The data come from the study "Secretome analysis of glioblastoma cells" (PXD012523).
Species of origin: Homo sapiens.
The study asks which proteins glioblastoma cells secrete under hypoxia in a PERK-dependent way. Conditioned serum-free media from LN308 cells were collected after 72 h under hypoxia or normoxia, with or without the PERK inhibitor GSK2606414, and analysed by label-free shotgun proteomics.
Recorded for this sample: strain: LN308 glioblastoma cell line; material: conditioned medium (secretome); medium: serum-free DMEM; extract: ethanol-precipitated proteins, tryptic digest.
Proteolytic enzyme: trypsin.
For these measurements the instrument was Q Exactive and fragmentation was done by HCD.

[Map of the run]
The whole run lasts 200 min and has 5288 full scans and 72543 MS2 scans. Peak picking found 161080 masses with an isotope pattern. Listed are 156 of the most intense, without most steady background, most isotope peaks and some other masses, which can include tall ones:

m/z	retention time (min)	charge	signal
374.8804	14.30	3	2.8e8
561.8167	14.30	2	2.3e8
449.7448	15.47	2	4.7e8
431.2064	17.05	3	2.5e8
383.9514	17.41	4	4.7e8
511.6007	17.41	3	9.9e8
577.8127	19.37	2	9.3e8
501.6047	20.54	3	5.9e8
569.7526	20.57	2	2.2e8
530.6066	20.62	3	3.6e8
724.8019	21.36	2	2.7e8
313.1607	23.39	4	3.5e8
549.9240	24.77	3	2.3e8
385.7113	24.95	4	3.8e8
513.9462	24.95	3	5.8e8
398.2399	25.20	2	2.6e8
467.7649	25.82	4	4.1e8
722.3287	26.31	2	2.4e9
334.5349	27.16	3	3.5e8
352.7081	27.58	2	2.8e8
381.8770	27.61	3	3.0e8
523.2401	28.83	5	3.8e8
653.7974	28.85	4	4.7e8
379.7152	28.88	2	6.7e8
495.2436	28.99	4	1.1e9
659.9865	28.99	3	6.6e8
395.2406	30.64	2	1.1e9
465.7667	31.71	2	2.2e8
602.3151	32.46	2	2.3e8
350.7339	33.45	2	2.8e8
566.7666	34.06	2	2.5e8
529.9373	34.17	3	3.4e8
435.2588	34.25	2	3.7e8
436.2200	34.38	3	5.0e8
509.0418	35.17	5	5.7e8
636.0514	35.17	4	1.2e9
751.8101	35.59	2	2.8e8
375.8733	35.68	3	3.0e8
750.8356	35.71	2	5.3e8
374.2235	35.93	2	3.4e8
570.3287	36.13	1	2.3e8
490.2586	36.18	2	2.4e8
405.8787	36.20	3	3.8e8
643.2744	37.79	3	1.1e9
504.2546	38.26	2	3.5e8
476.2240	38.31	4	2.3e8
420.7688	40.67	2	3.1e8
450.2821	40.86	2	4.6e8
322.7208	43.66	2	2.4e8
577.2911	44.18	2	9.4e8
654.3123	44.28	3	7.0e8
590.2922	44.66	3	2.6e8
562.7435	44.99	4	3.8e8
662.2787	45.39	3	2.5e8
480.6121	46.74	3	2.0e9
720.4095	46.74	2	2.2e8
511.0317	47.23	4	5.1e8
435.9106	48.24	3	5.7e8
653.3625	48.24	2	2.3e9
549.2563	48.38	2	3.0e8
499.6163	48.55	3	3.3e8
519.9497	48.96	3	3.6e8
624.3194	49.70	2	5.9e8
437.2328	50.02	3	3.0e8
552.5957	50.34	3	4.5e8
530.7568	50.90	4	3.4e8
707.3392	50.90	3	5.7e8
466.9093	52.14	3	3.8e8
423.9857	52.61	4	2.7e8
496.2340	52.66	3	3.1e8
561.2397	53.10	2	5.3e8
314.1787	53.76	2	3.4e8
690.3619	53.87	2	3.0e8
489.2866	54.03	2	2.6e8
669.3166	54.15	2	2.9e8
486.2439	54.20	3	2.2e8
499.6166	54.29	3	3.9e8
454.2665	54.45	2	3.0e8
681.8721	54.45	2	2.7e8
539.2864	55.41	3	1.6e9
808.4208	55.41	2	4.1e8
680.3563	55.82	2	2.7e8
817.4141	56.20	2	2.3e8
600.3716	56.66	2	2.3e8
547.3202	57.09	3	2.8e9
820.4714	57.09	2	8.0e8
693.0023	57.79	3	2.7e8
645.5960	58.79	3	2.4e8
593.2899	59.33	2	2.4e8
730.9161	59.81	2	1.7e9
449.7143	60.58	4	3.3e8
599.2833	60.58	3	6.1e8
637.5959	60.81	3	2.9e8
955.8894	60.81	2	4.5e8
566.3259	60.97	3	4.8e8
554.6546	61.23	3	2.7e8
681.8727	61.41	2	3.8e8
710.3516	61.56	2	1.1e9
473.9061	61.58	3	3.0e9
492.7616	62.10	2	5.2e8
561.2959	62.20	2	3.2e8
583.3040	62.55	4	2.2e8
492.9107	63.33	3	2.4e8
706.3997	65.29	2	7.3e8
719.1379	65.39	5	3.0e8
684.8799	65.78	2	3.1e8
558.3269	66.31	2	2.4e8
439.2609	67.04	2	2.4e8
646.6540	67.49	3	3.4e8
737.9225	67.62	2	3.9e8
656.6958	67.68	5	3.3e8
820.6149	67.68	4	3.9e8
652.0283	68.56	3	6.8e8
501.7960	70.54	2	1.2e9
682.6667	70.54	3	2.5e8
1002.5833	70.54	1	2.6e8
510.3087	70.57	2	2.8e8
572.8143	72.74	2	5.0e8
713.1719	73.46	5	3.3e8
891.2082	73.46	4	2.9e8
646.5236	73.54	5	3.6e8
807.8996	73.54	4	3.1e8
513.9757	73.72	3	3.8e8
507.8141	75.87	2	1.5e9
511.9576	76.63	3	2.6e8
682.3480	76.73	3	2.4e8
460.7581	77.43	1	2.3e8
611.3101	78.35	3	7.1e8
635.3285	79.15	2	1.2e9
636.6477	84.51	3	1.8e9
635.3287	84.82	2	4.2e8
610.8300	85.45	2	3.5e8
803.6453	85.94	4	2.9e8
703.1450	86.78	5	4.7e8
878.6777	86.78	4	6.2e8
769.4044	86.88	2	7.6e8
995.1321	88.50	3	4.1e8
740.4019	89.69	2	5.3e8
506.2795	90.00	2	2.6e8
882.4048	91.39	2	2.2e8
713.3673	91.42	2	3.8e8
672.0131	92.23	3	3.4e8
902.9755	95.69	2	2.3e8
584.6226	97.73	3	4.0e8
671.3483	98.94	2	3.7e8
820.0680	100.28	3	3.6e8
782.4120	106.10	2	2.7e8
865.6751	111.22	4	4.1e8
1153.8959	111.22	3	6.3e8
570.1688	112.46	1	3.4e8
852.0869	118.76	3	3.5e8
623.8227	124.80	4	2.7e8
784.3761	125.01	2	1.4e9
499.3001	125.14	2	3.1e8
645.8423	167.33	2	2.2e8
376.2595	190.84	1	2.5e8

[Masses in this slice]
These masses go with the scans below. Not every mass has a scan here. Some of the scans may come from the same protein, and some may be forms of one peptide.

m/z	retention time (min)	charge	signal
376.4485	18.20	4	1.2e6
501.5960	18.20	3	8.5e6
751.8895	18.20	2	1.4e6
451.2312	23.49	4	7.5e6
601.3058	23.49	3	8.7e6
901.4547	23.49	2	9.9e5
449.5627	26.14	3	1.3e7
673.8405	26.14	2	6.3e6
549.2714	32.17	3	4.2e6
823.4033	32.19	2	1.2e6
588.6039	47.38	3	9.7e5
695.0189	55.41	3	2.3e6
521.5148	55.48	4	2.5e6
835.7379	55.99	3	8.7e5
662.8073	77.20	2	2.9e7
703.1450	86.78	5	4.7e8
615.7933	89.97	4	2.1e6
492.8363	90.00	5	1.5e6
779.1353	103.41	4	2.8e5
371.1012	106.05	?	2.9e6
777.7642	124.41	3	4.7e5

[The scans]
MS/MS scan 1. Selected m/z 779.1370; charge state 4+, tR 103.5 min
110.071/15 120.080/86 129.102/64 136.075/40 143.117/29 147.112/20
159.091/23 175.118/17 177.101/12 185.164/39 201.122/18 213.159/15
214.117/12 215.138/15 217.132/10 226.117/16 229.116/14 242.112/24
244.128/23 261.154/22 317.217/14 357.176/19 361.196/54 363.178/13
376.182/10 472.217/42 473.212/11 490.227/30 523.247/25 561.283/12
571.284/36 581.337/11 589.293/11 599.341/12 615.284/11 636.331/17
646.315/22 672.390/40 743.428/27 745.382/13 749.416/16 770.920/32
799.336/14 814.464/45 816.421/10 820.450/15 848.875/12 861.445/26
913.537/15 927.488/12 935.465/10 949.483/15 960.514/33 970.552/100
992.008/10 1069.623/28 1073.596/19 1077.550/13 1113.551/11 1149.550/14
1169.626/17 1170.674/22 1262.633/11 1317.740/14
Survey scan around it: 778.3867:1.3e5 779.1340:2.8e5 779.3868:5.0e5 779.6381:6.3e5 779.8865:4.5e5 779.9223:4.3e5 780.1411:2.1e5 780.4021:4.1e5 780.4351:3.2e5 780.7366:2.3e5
Fragment annotation: y(1) +R = 175.12 | y(2) +W = 361.20 | y(12)++ = 799.34 | y(13)++ +V = 848.88 | b(2) +VI = 213.16 | a(2) = 185.16 | Imm-H = 110.07 | Imm-F = 120.08 | Imm-Y = 136.08 | Imm-W = 159.09
Call: VIQNNLKYPFSIVSYADHFYHTDWR
Conf.: low

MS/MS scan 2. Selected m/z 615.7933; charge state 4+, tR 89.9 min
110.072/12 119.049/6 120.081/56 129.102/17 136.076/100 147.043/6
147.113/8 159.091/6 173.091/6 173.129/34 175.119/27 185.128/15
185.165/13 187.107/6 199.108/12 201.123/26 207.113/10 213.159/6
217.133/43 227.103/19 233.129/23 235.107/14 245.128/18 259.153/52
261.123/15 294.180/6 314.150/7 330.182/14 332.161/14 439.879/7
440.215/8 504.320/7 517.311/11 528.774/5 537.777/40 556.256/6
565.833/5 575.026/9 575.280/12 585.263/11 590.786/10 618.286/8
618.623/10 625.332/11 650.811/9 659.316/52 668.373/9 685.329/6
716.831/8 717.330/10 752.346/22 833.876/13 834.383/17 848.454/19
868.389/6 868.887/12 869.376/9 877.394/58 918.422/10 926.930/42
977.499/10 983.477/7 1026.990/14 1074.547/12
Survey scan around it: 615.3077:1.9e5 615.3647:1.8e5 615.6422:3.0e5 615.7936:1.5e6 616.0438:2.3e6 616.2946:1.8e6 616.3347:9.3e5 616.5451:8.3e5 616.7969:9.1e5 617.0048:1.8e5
Fragment annotation: y(1) +R = 175.12 | y(3)++ +WR = 259.15 | y(5)+++ +TD = 245.13 | y(8)++ +FYH = 590.79 | y(9)++ +H = 659.32 | y(9)+++ = 439.88 | y(10)++ +D = 716.83 | y(11)++ +A = 752.35 | y(12)++ +Y = 833.88 | y(12)+++ = 556.26 | y(13)++ +S = 877.39 | y(13)+++ = 585.26 | y(14)++ +V = 926.93 | y(14)+++ = 618.29 | y(15)++ +I = 983.48 | y(16)++ +S = 1026.99 | y(18)++++ +PF = 575.03 | b(2) +YP = 261.12 | y(9)-NH3++ = 650.81 | y(13)-H2O++ = 868.39 | y(13)-NH3++ = 868.89 | y(14)-NH3++ = 918.42 | a(2) = 233.13 | internal-SI-CO = 173.13 | internal-IV-CO = 185.17 | internal-VS = 187.11 | internal-SI = 201.12 | internal-FS-CO = 207.11 | internal-IV = 213.16 | internal-FS = 235.11 | internal-PFS-H2O = 314.15 | internal-PFS = 332.16 | Imm-H = 110.07 | Imm-F = 120.08 | Imm-Y = 136.08 | Imm-W = 159.09 | y(9)+++ isotope = 440.22 | y(18)++++ isotope = 575.28 | y(14)+++ isotope = 618.62 | y(10)++ isotope = 717.33 | y(12)++ isotope = 834.38
Call: YPFSIVSYADHFYHTDWRR
Conf.: very high

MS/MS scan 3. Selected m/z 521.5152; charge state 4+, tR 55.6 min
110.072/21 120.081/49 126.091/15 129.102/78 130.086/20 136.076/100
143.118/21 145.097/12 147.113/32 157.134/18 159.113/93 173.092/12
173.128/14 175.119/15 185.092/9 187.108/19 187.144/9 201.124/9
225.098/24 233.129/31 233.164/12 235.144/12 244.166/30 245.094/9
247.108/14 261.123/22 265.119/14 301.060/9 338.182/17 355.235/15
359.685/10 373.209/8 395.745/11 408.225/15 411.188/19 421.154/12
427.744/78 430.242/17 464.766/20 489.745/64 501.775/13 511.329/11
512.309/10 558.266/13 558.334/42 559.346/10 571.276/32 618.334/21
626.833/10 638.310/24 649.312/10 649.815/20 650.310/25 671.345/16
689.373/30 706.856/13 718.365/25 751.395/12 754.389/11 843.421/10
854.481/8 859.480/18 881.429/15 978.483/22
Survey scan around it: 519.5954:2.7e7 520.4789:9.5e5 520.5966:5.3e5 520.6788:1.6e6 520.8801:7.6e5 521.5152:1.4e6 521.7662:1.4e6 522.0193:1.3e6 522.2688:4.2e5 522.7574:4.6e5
Fragment annotation: y(1) +K = 147.11 | y(5) = 558.33 | y(6) +C[Carbamidomethyl] = 718.37 | y(6)++ = 359.69 | y(7) +Y = 881.43 | y(8) +P = 978.48 | y(8)++ = 489.75 | y(9)++ +Y = 571.28 | y(12)++ +TAV = 706.86 | b(2) +SH = 225.10 | b(3) +L = 338.18 | b(5) +YG = 558.27 | b(6) +I = 671.35 | y(1)-H2O = 129.10 | y(1)-NH3 = 130.09 | b(7)-H2O = 754.39 | internal-PYC[Carbamidomethyl] = 421.15 | Imm-H = 110.07 | Imm-Y = 136.08
Call: SHLYGITAVYPYC[Carbamidomethyl]PTGRK
Conf.: very high

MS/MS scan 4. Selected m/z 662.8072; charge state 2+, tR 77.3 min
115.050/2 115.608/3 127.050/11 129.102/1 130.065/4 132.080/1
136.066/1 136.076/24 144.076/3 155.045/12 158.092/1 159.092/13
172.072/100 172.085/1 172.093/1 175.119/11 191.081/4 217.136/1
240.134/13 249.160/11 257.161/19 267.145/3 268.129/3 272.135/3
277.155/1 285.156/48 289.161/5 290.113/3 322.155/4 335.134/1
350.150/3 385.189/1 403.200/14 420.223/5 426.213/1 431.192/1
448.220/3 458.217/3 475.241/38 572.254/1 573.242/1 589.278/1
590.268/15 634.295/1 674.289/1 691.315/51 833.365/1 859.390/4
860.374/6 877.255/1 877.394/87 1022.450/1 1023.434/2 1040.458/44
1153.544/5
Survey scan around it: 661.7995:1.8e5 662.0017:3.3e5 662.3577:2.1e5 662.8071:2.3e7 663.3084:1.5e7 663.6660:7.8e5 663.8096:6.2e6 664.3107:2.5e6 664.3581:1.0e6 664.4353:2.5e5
Fragment annotation: y(1) +R = 175.12 | y(2) +N = 289.16 | y(3) +W = 475.24 | y(4) +D = 590.27 | y(5) +T = 691.32 | y(6) +W = 877.39 | y(7) +Y = 1040.46 | y(8) +L = 1153.54 | b(2) +GN = 172.07 | b(3) +L = 285.16 | b(4) +Y = 448.22 | b(5) +W = 634.30 | y(1)-NH3 = 158.09 | y(2)-NH3 = 272.14 | y(3)-NH3 = 458.22 | y(4)-H2O = 572.25 | y(4)-NH3 = 573.24 | y(5)-NH3 = 674.29 | y(6)-H2O = 859.39 | y(6)-NH3 = 860.37 | y(7)-H2O = 1022.45 | y(7)-NH3 = 1023.43 | b(2)-NH3 = 155.05 | b(3)-H2O = 267.15 | b(3)-NH3 = 268.13 | b(4)-NH3 = 431.19 | a(2) = 144.08 | a(3) = 257.16 | a(4) = 420.22 | internal-LY-CO = 249.16 | internal-LY = 277.16 | internal-YW-CO = 322.16 | internal-YW = 350.15 | Imm-Y = 136.08 | Imm-W = 159.09
Call: GNLYWTDWNR
Conf.: very high

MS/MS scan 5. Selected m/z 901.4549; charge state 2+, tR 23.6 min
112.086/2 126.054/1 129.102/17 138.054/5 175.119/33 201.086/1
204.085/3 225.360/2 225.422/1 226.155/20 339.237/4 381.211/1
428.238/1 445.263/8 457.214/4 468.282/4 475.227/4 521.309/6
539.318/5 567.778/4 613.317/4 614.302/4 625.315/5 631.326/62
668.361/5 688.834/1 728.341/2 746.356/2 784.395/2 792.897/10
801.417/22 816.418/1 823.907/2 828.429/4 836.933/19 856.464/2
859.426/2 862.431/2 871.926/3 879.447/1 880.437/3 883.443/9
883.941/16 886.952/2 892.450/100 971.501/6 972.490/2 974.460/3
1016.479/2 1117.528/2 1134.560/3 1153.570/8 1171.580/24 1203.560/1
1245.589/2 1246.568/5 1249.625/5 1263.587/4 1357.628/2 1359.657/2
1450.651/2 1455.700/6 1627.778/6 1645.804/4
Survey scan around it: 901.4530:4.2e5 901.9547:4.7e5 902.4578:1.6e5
Fragment annotation: y(1) +R = 175.12 | y(3) +NR = 445.26 | y(5) +GE = 631.33 | y(6) +D = 746.36 | y(7) +L = 859.43 | y(10) +TSS = 1134.56 | y(10)++ = 567.78 | y(11) +E = 1263.59 | y(12)++ +I = 688.83 | y(14)++ +PK = 801.42 | y(15)++ +A = 836.93 | b(2) +EA = 201.09 | b(5) +PKI = 539.32 | b(6) +E = 668.36 | b(11) = 1171.58 | b(15) = 1627.78 | y(3)-NH3 = 428.24 | y(5)-H2O = 613.32 | y(5)-NH3 = 614.30 | y(6)-H2O = 728.34 | y(9)-NH3 = 1016.48 | y(10)-NH3 = 1117.53 | y(11)-H2O = 1245.59 | y(11)-NH3 = 1246.57 | y(12)-NH3 = 1359.66 | y(14)-NH3++ = 792.90 | y(15)-NH3++ = 828.43 | b(5)-H2O = 521.31 | b(11)-H2O = 1153.57 | precursor-H2O++ = 892.45 | internal-PK = 226.16 | internal-PKI = 339.24 | internal-GENR = 457.21 | internal-PKIE = 468.28 | Imm-R-NH3 = 112.09
Call: EAPKIETSSLDGENRR
Conf.: very high

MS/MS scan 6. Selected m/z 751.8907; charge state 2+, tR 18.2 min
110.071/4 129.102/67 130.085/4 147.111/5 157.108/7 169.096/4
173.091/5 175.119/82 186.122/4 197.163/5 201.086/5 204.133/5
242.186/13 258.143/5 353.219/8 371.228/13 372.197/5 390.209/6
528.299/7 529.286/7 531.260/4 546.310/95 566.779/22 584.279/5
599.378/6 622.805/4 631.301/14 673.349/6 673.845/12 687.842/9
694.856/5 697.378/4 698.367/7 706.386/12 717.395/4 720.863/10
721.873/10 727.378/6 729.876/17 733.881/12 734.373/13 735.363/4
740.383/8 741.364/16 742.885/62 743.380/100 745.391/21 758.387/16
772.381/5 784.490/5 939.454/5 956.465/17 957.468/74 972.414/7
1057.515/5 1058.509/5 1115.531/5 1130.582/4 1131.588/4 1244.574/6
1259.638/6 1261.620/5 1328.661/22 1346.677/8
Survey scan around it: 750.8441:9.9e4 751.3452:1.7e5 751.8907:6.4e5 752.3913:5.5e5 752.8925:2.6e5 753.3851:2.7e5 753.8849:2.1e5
Fragment annotation: y(1) +R = 175.12 | y(5) = 546.31 | y(7) +PD = 758.39 | y(10)++ +C[Carbamidomethyl]TL = 566.78 | y(11)++ +E = 631.30 | y(12)++ +L = 687.84 | b(2) +KL = 242.19 | b(3) +E = 371.23 | b(4) +C[Carbamidomethyl] = 531.26 | b(6) +TL = 745.39 | b(8) +PD = 957.47 | b(10) +GT = 1115.53 | b(12) +GR = 1328.66 | y(1)-H2O = 157.11 | y(5)-H2O = 528.30 | y(5)-NH3 = 529.29 | y(7)-H2O = 740.38 | y(7)-NH3 = 741.36 | y(11)-NH3 = 1244.57 | b(3)-H2O = 353.22 | b(6)-H2O = 727.38 | b(8)-H2O = 939.45 | a(6) = 717.40 | precursor-H2O++ = 742.89 | precursor-NH3++ = 743.38 | internal-GTGR = 372.20 | internal-PDGTGR = 584.28
Call: KLEC[Carbamidomethyl]TLPDGTGRR
Conf.: very high

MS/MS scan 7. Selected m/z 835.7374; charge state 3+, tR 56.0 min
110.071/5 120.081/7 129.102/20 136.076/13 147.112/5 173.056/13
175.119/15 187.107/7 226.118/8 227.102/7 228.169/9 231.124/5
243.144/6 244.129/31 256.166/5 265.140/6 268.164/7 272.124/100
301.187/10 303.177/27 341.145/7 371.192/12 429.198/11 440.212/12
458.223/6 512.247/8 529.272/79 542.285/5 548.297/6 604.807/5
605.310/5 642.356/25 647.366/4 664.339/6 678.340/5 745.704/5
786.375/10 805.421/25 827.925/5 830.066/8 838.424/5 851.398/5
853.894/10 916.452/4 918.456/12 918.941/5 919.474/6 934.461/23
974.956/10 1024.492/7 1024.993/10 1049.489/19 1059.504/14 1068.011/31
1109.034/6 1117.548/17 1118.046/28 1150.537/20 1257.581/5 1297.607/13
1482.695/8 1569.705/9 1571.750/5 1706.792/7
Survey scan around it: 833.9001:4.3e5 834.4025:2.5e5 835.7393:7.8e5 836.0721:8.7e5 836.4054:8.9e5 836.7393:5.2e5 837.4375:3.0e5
Fragment annotation: y(1) +R = 175.12 | y(2) +Q = 303.18 | y(4) +PE = 529.27 | y(4)++ = 265.14 | y(5) +L = 642.36 | y(6) +Y = 805.42 | y(7) +E = 934.46 | y(8) +D = 1049.49 | y(9) +T = 1150.54 | y(10) +F = 1297.61 | y(12) +GQ = 1482.70 | y(13) +S = 1569.71 | y(14)++ +H = 853.89 | y(16)++ +NK = 974.96 | y(17)++ +V = 1024.49 | y(18)++ +S = 1068.01 | y(19)++ +V = 1117.55 | b(2) +DG = 173.06 | b(3) +V = 272.12 | b(4) +V = 371.19 | b(5) +S = 458.22 | b(12)++ = 604.81 | b(13)++ +F = 678.34 | b(15) +TD = 1571.75 | b(15)++ = 786.38 | y(4)-NH3 = 512.25 | y(7)-H2O = 916.45 | y(18)-NH3++ = 1059.50 | y(19)-NH3++ = 1109.03 | b(5)-H2O = 440.21 | a(3) = 244.13 | precursor-NH3+++ = 830.07 | internal-VS = 187.11 | internal-PE = 227.10 | internal-NK = 243.14 | internal-GVV = 256.17 | Imm-H = 110.07 | Imm-F = 120.08 | Imm-Y = 136.08 | b(12)++ isotope = 605.31 | y(17)++ isotope = 1024.99 | y(19)++ isotope = 1118.05
Call: DGVVSVNKHSGQFTDEYLPEQR
Conf.: very high

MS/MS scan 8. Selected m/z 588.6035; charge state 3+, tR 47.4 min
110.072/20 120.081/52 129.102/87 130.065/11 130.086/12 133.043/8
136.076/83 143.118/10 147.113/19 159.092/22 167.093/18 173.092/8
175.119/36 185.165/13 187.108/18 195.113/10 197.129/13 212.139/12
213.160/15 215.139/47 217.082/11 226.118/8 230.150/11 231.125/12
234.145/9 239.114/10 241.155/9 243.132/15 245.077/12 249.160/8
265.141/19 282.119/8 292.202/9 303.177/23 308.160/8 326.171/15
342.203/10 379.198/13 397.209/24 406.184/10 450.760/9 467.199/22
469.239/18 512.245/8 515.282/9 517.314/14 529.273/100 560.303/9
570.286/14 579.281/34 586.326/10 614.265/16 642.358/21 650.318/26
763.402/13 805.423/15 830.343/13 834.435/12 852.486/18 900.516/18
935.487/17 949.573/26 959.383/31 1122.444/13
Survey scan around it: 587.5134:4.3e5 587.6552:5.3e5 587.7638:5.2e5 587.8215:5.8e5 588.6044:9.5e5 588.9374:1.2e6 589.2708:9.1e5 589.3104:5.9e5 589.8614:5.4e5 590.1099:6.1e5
Fragment annotation: y(1) +R = 175.12 | y(2) +Q = 303.18 | y(4) +PE = 529.27 | y(4)++ = 265.14 | y(5) +L = 642.36 | y(6) +Y = 805.42 | b(2) +H[Carbamidomethyl]S = 282.12 | b(4) +GQ = 467.20 | b(5) +F = 614.27 | b(7) +TD = 830.34 | b(8) +E = 959.38 | b(9) +Y = 1122.44 | y(4)-NH3 = 512.25 | a(1) = 167.09 | internal-TD = 217.08 | internal-DE = 245.08 | Imm-H = 110.07 | Imm-F = 120.08 | Imm-Y = 136.08
Call: H[Carbamidomethyl]SGQFTDEYLPEQR
Conf.: low
Also possible: [Carbamidomethyl]-HSGQFTDEYLPEQR - very low
The site of the modification is ambiguous.

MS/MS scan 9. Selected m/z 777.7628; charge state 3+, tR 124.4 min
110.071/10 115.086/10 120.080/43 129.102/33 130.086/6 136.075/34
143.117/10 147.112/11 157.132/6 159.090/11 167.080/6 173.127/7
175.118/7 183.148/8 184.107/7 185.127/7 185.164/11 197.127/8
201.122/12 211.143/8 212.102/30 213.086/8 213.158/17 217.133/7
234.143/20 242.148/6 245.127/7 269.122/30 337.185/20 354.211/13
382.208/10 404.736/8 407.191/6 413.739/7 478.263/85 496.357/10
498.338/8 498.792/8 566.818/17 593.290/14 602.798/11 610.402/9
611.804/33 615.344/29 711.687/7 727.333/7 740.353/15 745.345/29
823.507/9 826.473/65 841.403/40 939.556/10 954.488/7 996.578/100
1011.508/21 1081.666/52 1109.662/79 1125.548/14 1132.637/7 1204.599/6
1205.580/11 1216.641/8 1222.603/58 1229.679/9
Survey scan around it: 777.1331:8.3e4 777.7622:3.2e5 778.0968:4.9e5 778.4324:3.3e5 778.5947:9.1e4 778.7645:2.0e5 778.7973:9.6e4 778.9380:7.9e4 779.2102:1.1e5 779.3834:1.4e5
Fragment annotation: y(1) +K = 147.11 | y(2) +S = 234.14 | y(4) +PF = 478.26 | y(5) +D = 593.29 | y(6) +F = 740.35 | y(7) +T = 841.40 | y(8) +L = 954.49 | y(9) +G = 1011.51 | y(10) +N = 1125.55 | y(11) +P = 1222.60 | y(11)++ = 611.80 | b(4) = 496.36 | b(5) +N = 610.40 | b(7) +TD = 826.47 | b(7)++ = 413.74 | b(8) +I = 939.56 | b(9) +G = 996.58 | b(9)++ = 498.79 | b(10) +L = 1109.66 | y(1)-H2O = 129.10 | y(1)-NH3 = 130.09 | y(11)-H2O = 1204.60 | y(11)-NH3 = 1205.58 | y(11)-H2O++ = 602.80 | b(7)-H2O++ = 404.74 | a(10) = 1081.67 | internal-LP-CO = 183.15 | internal-PN-CO = 184.11 | internal-LP = 211.14 | internal-PN = 212.10 | internal-DP = 213.09 | internal-PF-CO = 217.13 | internal-PF = 245.13 | internal-PNG = 269.12 | internal-GLPN = 382.21 | Imm-F = 120.08
Call: RILINTDIGLPNGLTFDPFSK
Conf.: very high

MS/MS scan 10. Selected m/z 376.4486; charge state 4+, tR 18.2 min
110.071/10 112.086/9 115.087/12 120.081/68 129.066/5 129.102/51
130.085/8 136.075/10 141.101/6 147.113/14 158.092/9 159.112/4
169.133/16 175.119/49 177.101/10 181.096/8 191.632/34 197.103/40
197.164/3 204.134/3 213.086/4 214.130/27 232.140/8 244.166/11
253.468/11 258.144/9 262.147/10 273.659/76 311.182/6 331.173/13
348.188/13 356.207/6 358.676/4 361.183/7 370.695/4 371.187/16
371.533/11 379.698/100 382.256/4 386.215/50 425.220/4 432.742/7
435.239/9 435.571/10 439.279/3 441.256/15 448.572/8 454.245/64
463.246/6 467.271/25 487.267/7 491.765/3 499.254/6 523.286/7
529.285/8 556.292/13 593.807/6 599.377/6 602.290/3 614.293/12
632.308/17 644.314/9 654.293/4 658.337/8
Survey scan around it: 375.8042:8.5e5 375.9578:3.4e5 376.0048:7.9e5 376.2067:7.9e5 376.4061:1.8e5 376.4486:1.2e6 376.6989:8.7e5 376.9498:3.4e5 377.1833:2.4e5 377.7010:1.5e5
Fragment annotation: y(1) +R = 175.12 | y(3)+++ +GR = 130.09 | y(5)++ +GT = 273.66 | y(6)++ +D = 331.17 | y(7)++ +P = 379.70 | y(7)+++ = 253.47 | b(5) = 632.31 | y(1)-NH3 = 158.09 | y(5)-NH3 = 529.29 | y(6)-NH3 = 644.31 | y(7)-H2O++ = 370.70 | y(7)-NH3++ = 371.19 | b(5)-H2O = 614.29 | Imm-R-NH3 = 112.09
Call: KLEC[Carbamidomethyl]TLPDGTGRR
Conf.: very high

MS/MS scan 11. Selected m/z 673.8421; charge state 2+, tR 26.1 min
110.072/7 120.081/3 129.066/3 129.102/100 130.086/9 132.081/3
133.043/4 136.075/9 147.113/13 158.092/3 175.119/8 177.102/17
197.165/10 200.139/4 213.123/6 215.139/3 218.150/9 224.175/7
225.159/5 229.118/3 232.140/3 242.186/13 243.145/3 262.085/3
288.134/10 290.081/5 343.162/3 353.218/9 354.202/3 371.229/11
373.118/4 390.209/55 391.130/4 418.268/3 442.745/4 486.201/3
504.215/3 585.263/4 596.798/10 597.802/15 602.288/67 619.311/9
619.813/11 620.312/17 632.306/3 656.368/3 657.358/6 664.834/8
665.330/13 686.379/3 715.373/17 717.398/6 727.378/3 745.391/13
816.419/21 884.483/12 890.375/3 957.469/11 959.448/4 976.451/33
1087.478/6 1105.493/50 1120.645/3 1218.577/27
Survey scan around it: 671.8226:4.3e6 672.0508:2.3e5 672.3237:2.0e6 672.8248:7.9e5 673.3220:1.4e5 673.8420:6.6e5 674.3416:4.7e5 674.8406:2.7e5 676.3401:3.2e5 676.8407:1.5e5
Against scan 6, this peptide measures about 156.10 Da lighter. The peaks in common include scan 6's b(2), b(3), b(6), b(8) and y(1). Moved by the same mass: that scan's y(5) to 390.21 (y(4) here), y(7) to 602.29 (y(6) here).
Fragment annotation: y(1) +R = 175.12 | y(2) +G = 232.14 | y(4) +GT = 390.21 | y(6) +PD = 602.29 | y(7) +L = 715.37 | y(8) +T = 816.42 | y(9) +C[Carbamidomethyl] = 976.45 | y(10) +E = 1105.49 | y(11) +L = 1218.58 | b(2) +KL = 242.19 | b(3) +E = 371.23 | b(5) +C[Carbamidomethyl]T = 632.31 | b(6) +L = 745.39 | b(8) +PD = 957.47 | y(1)-NH3 = 158.09 | y(6)-NH3 = 585.26 | y(10)-H2O = 1087.48 | b(2)-H2O = 224.18 | b(2)-NH3 = 225.16 | b(3)-H2O = 353.22 | b(3)-NH3 = 354.20 | b(6)-H2O = 727.38 | a(6) = 717.40 | precursor-H2O++ = 664.83 | precursor-NH3++ = 665.33 | internal-TL = 215.14 | internal-C[Carbamidomethyl]T = 262.09 | internal-EC[Carbamidomethyl] = 290.08 | internal-EC[Carbamidomethyl]T-H2O = 373.12 | internal-EC[Carbamidomethyl]T = 391.13 | internal-LEC[Carbamidomethyl]T = 504.22 | Imm-C(cam) = 133.04
Call: KLEC[Carbamidomethyl]TLPDGTGR
Conf.: very high

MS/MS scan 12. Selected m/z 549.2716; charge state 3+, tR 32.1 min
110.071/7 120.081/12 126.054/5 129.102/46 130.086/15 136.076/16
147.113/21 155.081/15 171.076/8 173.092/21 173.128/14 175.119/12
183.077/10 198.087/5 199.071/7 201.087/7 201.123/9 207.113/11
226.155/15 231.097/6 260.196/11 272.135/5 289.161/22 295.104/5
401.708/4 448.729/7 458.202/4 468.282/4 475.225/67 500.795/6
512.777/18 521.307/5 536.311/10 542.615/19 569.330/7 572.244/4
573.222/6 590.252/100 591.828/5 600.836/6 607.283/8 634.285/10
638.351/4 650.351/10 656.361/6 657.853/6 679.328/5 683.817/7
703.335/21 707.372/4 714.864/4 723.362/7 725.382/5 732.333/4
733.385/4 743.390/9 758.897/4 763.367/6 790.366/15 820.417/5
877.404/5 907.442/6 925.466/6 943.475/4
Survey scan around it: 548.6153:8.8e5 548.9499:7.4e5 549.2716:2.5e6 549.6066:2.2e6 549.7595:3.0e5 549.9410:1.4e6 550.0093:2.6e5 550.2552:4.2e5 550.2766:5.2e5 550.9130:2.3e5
Compared with scan 5, this peptide measures about 156.10 Da lighter. Recurring here: scan 5's b(2) and y(1). Moved by the same mass, divided by the ion's charge: scan 5's y(3) to 289.16 (y(2) here), y(5) to 475.23 (y(4) here), y(6) to 590.25 (y(5) here), y(7) to 703.34 (y(6) here), y(14)++ to 723.36 (y(13)++ here).
Fragment annotation: y(1) +R = 175.12 | y(2) +N = 289.16 | y(4) +GE = 475.23 | y(5) +D = 590.25 | y(6) +L = 703.34 | y(7) +S = 790.37 | y(8) +S = 877.40 | y(13)++ = 723.36 | b(2) +EA = 201.09 | b(9) = 943.48 | b(13)++ = 679.33 | y(2)-NH3 = 272.14 | y(4)-NH3 = 458.20 | y(5)-H2O = 572.24 | y(5)-NH3 = 573.22 | b(2)-H2O = 183.08 | b(5)-H2O = 521.31 | b(6)-H2O = 650.35 | b(9)-H2O = 925.47 | a(2) = 173.09 | internal-SL-CO = 173.13 | internal-SL = 201.12 | internal-PK = 226.16 | internal-ET = 231.10 | internal-PKIE = 468.28 | internal-PKIET = 569.33 | internal-PKIETS = 656.36
Call: EAPKIETSSLDGENR
Conf.: very high

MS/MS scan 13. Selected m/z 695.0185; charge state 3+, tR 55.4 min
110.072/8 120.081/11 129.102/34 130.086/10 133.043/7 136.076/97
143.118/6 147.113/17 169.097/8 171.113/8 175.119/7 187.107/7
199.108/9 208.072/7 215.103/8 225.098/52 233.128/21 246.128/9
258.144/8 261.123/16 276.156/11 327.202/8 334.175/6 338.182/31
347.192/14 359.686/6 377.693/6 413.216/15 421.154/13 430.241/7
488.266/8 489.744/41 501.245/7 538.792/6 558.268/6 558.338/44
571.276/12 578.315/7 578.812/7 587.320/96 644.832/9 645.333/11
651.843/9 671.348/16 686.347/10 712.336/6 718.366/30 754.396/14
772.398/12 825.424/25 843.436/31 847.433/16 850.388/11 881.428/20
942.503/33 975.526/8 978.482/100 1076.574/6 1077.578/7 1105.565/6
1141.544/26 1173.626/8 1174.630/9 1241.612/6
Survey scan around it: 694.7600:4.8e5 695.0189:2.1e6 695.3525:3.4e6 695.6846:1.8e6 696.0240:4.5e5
The same neutral mass as scan 3, at another charge and at about the same time. Shared peaks include that scan's y(1), y(5), y(6), y(6)++, y(7), y(8), y(8)++ and y(9)++.
Fragment annotation: y(1) +K = 147.11 | y(5) = 558.34 | y(6) +C[Carbamidomethyl] = 718.37 | y(6)++ = 359.69 | y(7) +Y = 881.43 | y(8) +P = 978.48 | y(8)++ = 489.74 | y(9) +Y = 1141.54 | y(9)++ = 571.28 | b(2) +SH = 225.10 | b(3) +L = 338.18 | b(4) +Y = 501.25 | b(5) +G = 558.27 | b(6) +I = 671.35 | b(7) +T = 772.40 | b(8) +A = 843.44 | b(9) +V = 942.50 | b(10) +Y = 1105.57 | y(1)-H2O = 129.10 | y(1)-NH3 = 130.09 | b(7)-H2O++ = 377.69 | b(8)-H2O = 825.42 | b(8)-H2O++ = 413.22 | a(10) = 1077.58 | internal-GI-CO = 143.12 | internal-GI = 171.11 | internal-PT = 199.11 | internal-YP-CO = 233.13 | internal-YP = 261.12 | internal-LYG = 334.18 | internal-PYC[Carbamidomethyl] = 421.15 | Imm-H = 110.07 | Imm-C(cam) = 133.04 | Imm-Y = 136.08
Call: SHLYGITAVYPYC[Carbamidomethyl]PTGRK
Conf.: very high

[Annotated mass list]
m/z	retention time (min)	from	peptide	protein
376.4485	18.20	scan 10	KLEC[Carbamidomethyl]TLPDGTGRR	NID2
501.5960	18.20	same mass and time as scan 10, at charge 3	KLEC[Carbamidomethyl]TLPDGTGRR	NID2
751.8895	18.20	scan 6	KLEC[Carbamidomethyl]TLPDGTGRR	NID2
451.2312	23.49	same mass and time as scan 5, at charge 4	EAPKIETSSLDGENRR	NID2
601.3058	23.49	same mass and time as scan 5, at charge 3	EAPKIETSSLDGENRR	NID2
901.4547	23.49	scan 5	EAPKIETSSLDGENRR	NID2
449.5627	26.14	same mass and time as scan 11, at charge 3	KLEC[Carbamidomethyl]TLPDGTGR	NID2
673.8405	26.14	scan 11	KLEC[Carbamidomethyl]TLPDGTGR	NID2
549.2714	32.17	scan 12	EAPKIETSSLDGENR	NID2
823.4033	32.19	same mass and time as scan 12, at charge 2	EAPKIETSSLDGENR	NID2
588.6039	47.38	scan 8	H[Carbamidomethyl]SGQFTDEYLPEQR (only a guess)	NID2, if the peptide is right
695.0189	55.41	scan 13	SHLYGITAVYPYC[Carbamidomethyl]PTGRK	NID2
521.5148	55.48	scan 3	SHLYGITAVYPYC[Carbamidomethyl]PTGRK	NID2
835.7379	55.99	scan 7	DGVVSVNKHSGQFTDEYLPEQR	NID2
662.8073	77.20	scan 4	GNLYWTDWNR	NID2 (or a close relative)
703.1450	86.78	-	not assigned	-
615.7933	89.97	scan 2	YPFSIVSYADHFYHTDWRR	NID2
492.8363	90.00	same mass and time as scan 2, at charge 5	YPFSIVSYADHFYHTDWRR	NID2
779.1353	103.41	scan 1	VIQNNLKYPFSIVSYADHFYHTDWR (uncertain)	NID2, if the peptide is right
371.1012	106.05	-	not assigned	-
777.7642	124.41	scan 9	RILINTDIGLPNGLTFDPFSK	NID2

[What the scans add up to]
- Scans 2, 3, 4, 5, 6, 7, 9, 10, 11, 12 and 13: 9 peptides of Nidogen-2 (NID2, Q14112). These scans cover residues 1241-1286, 1297-1309 and 1317-1375 of its 1375 residues. 1 of the peptides could also come from a close relative. Scans 1 and 8 may belong here too.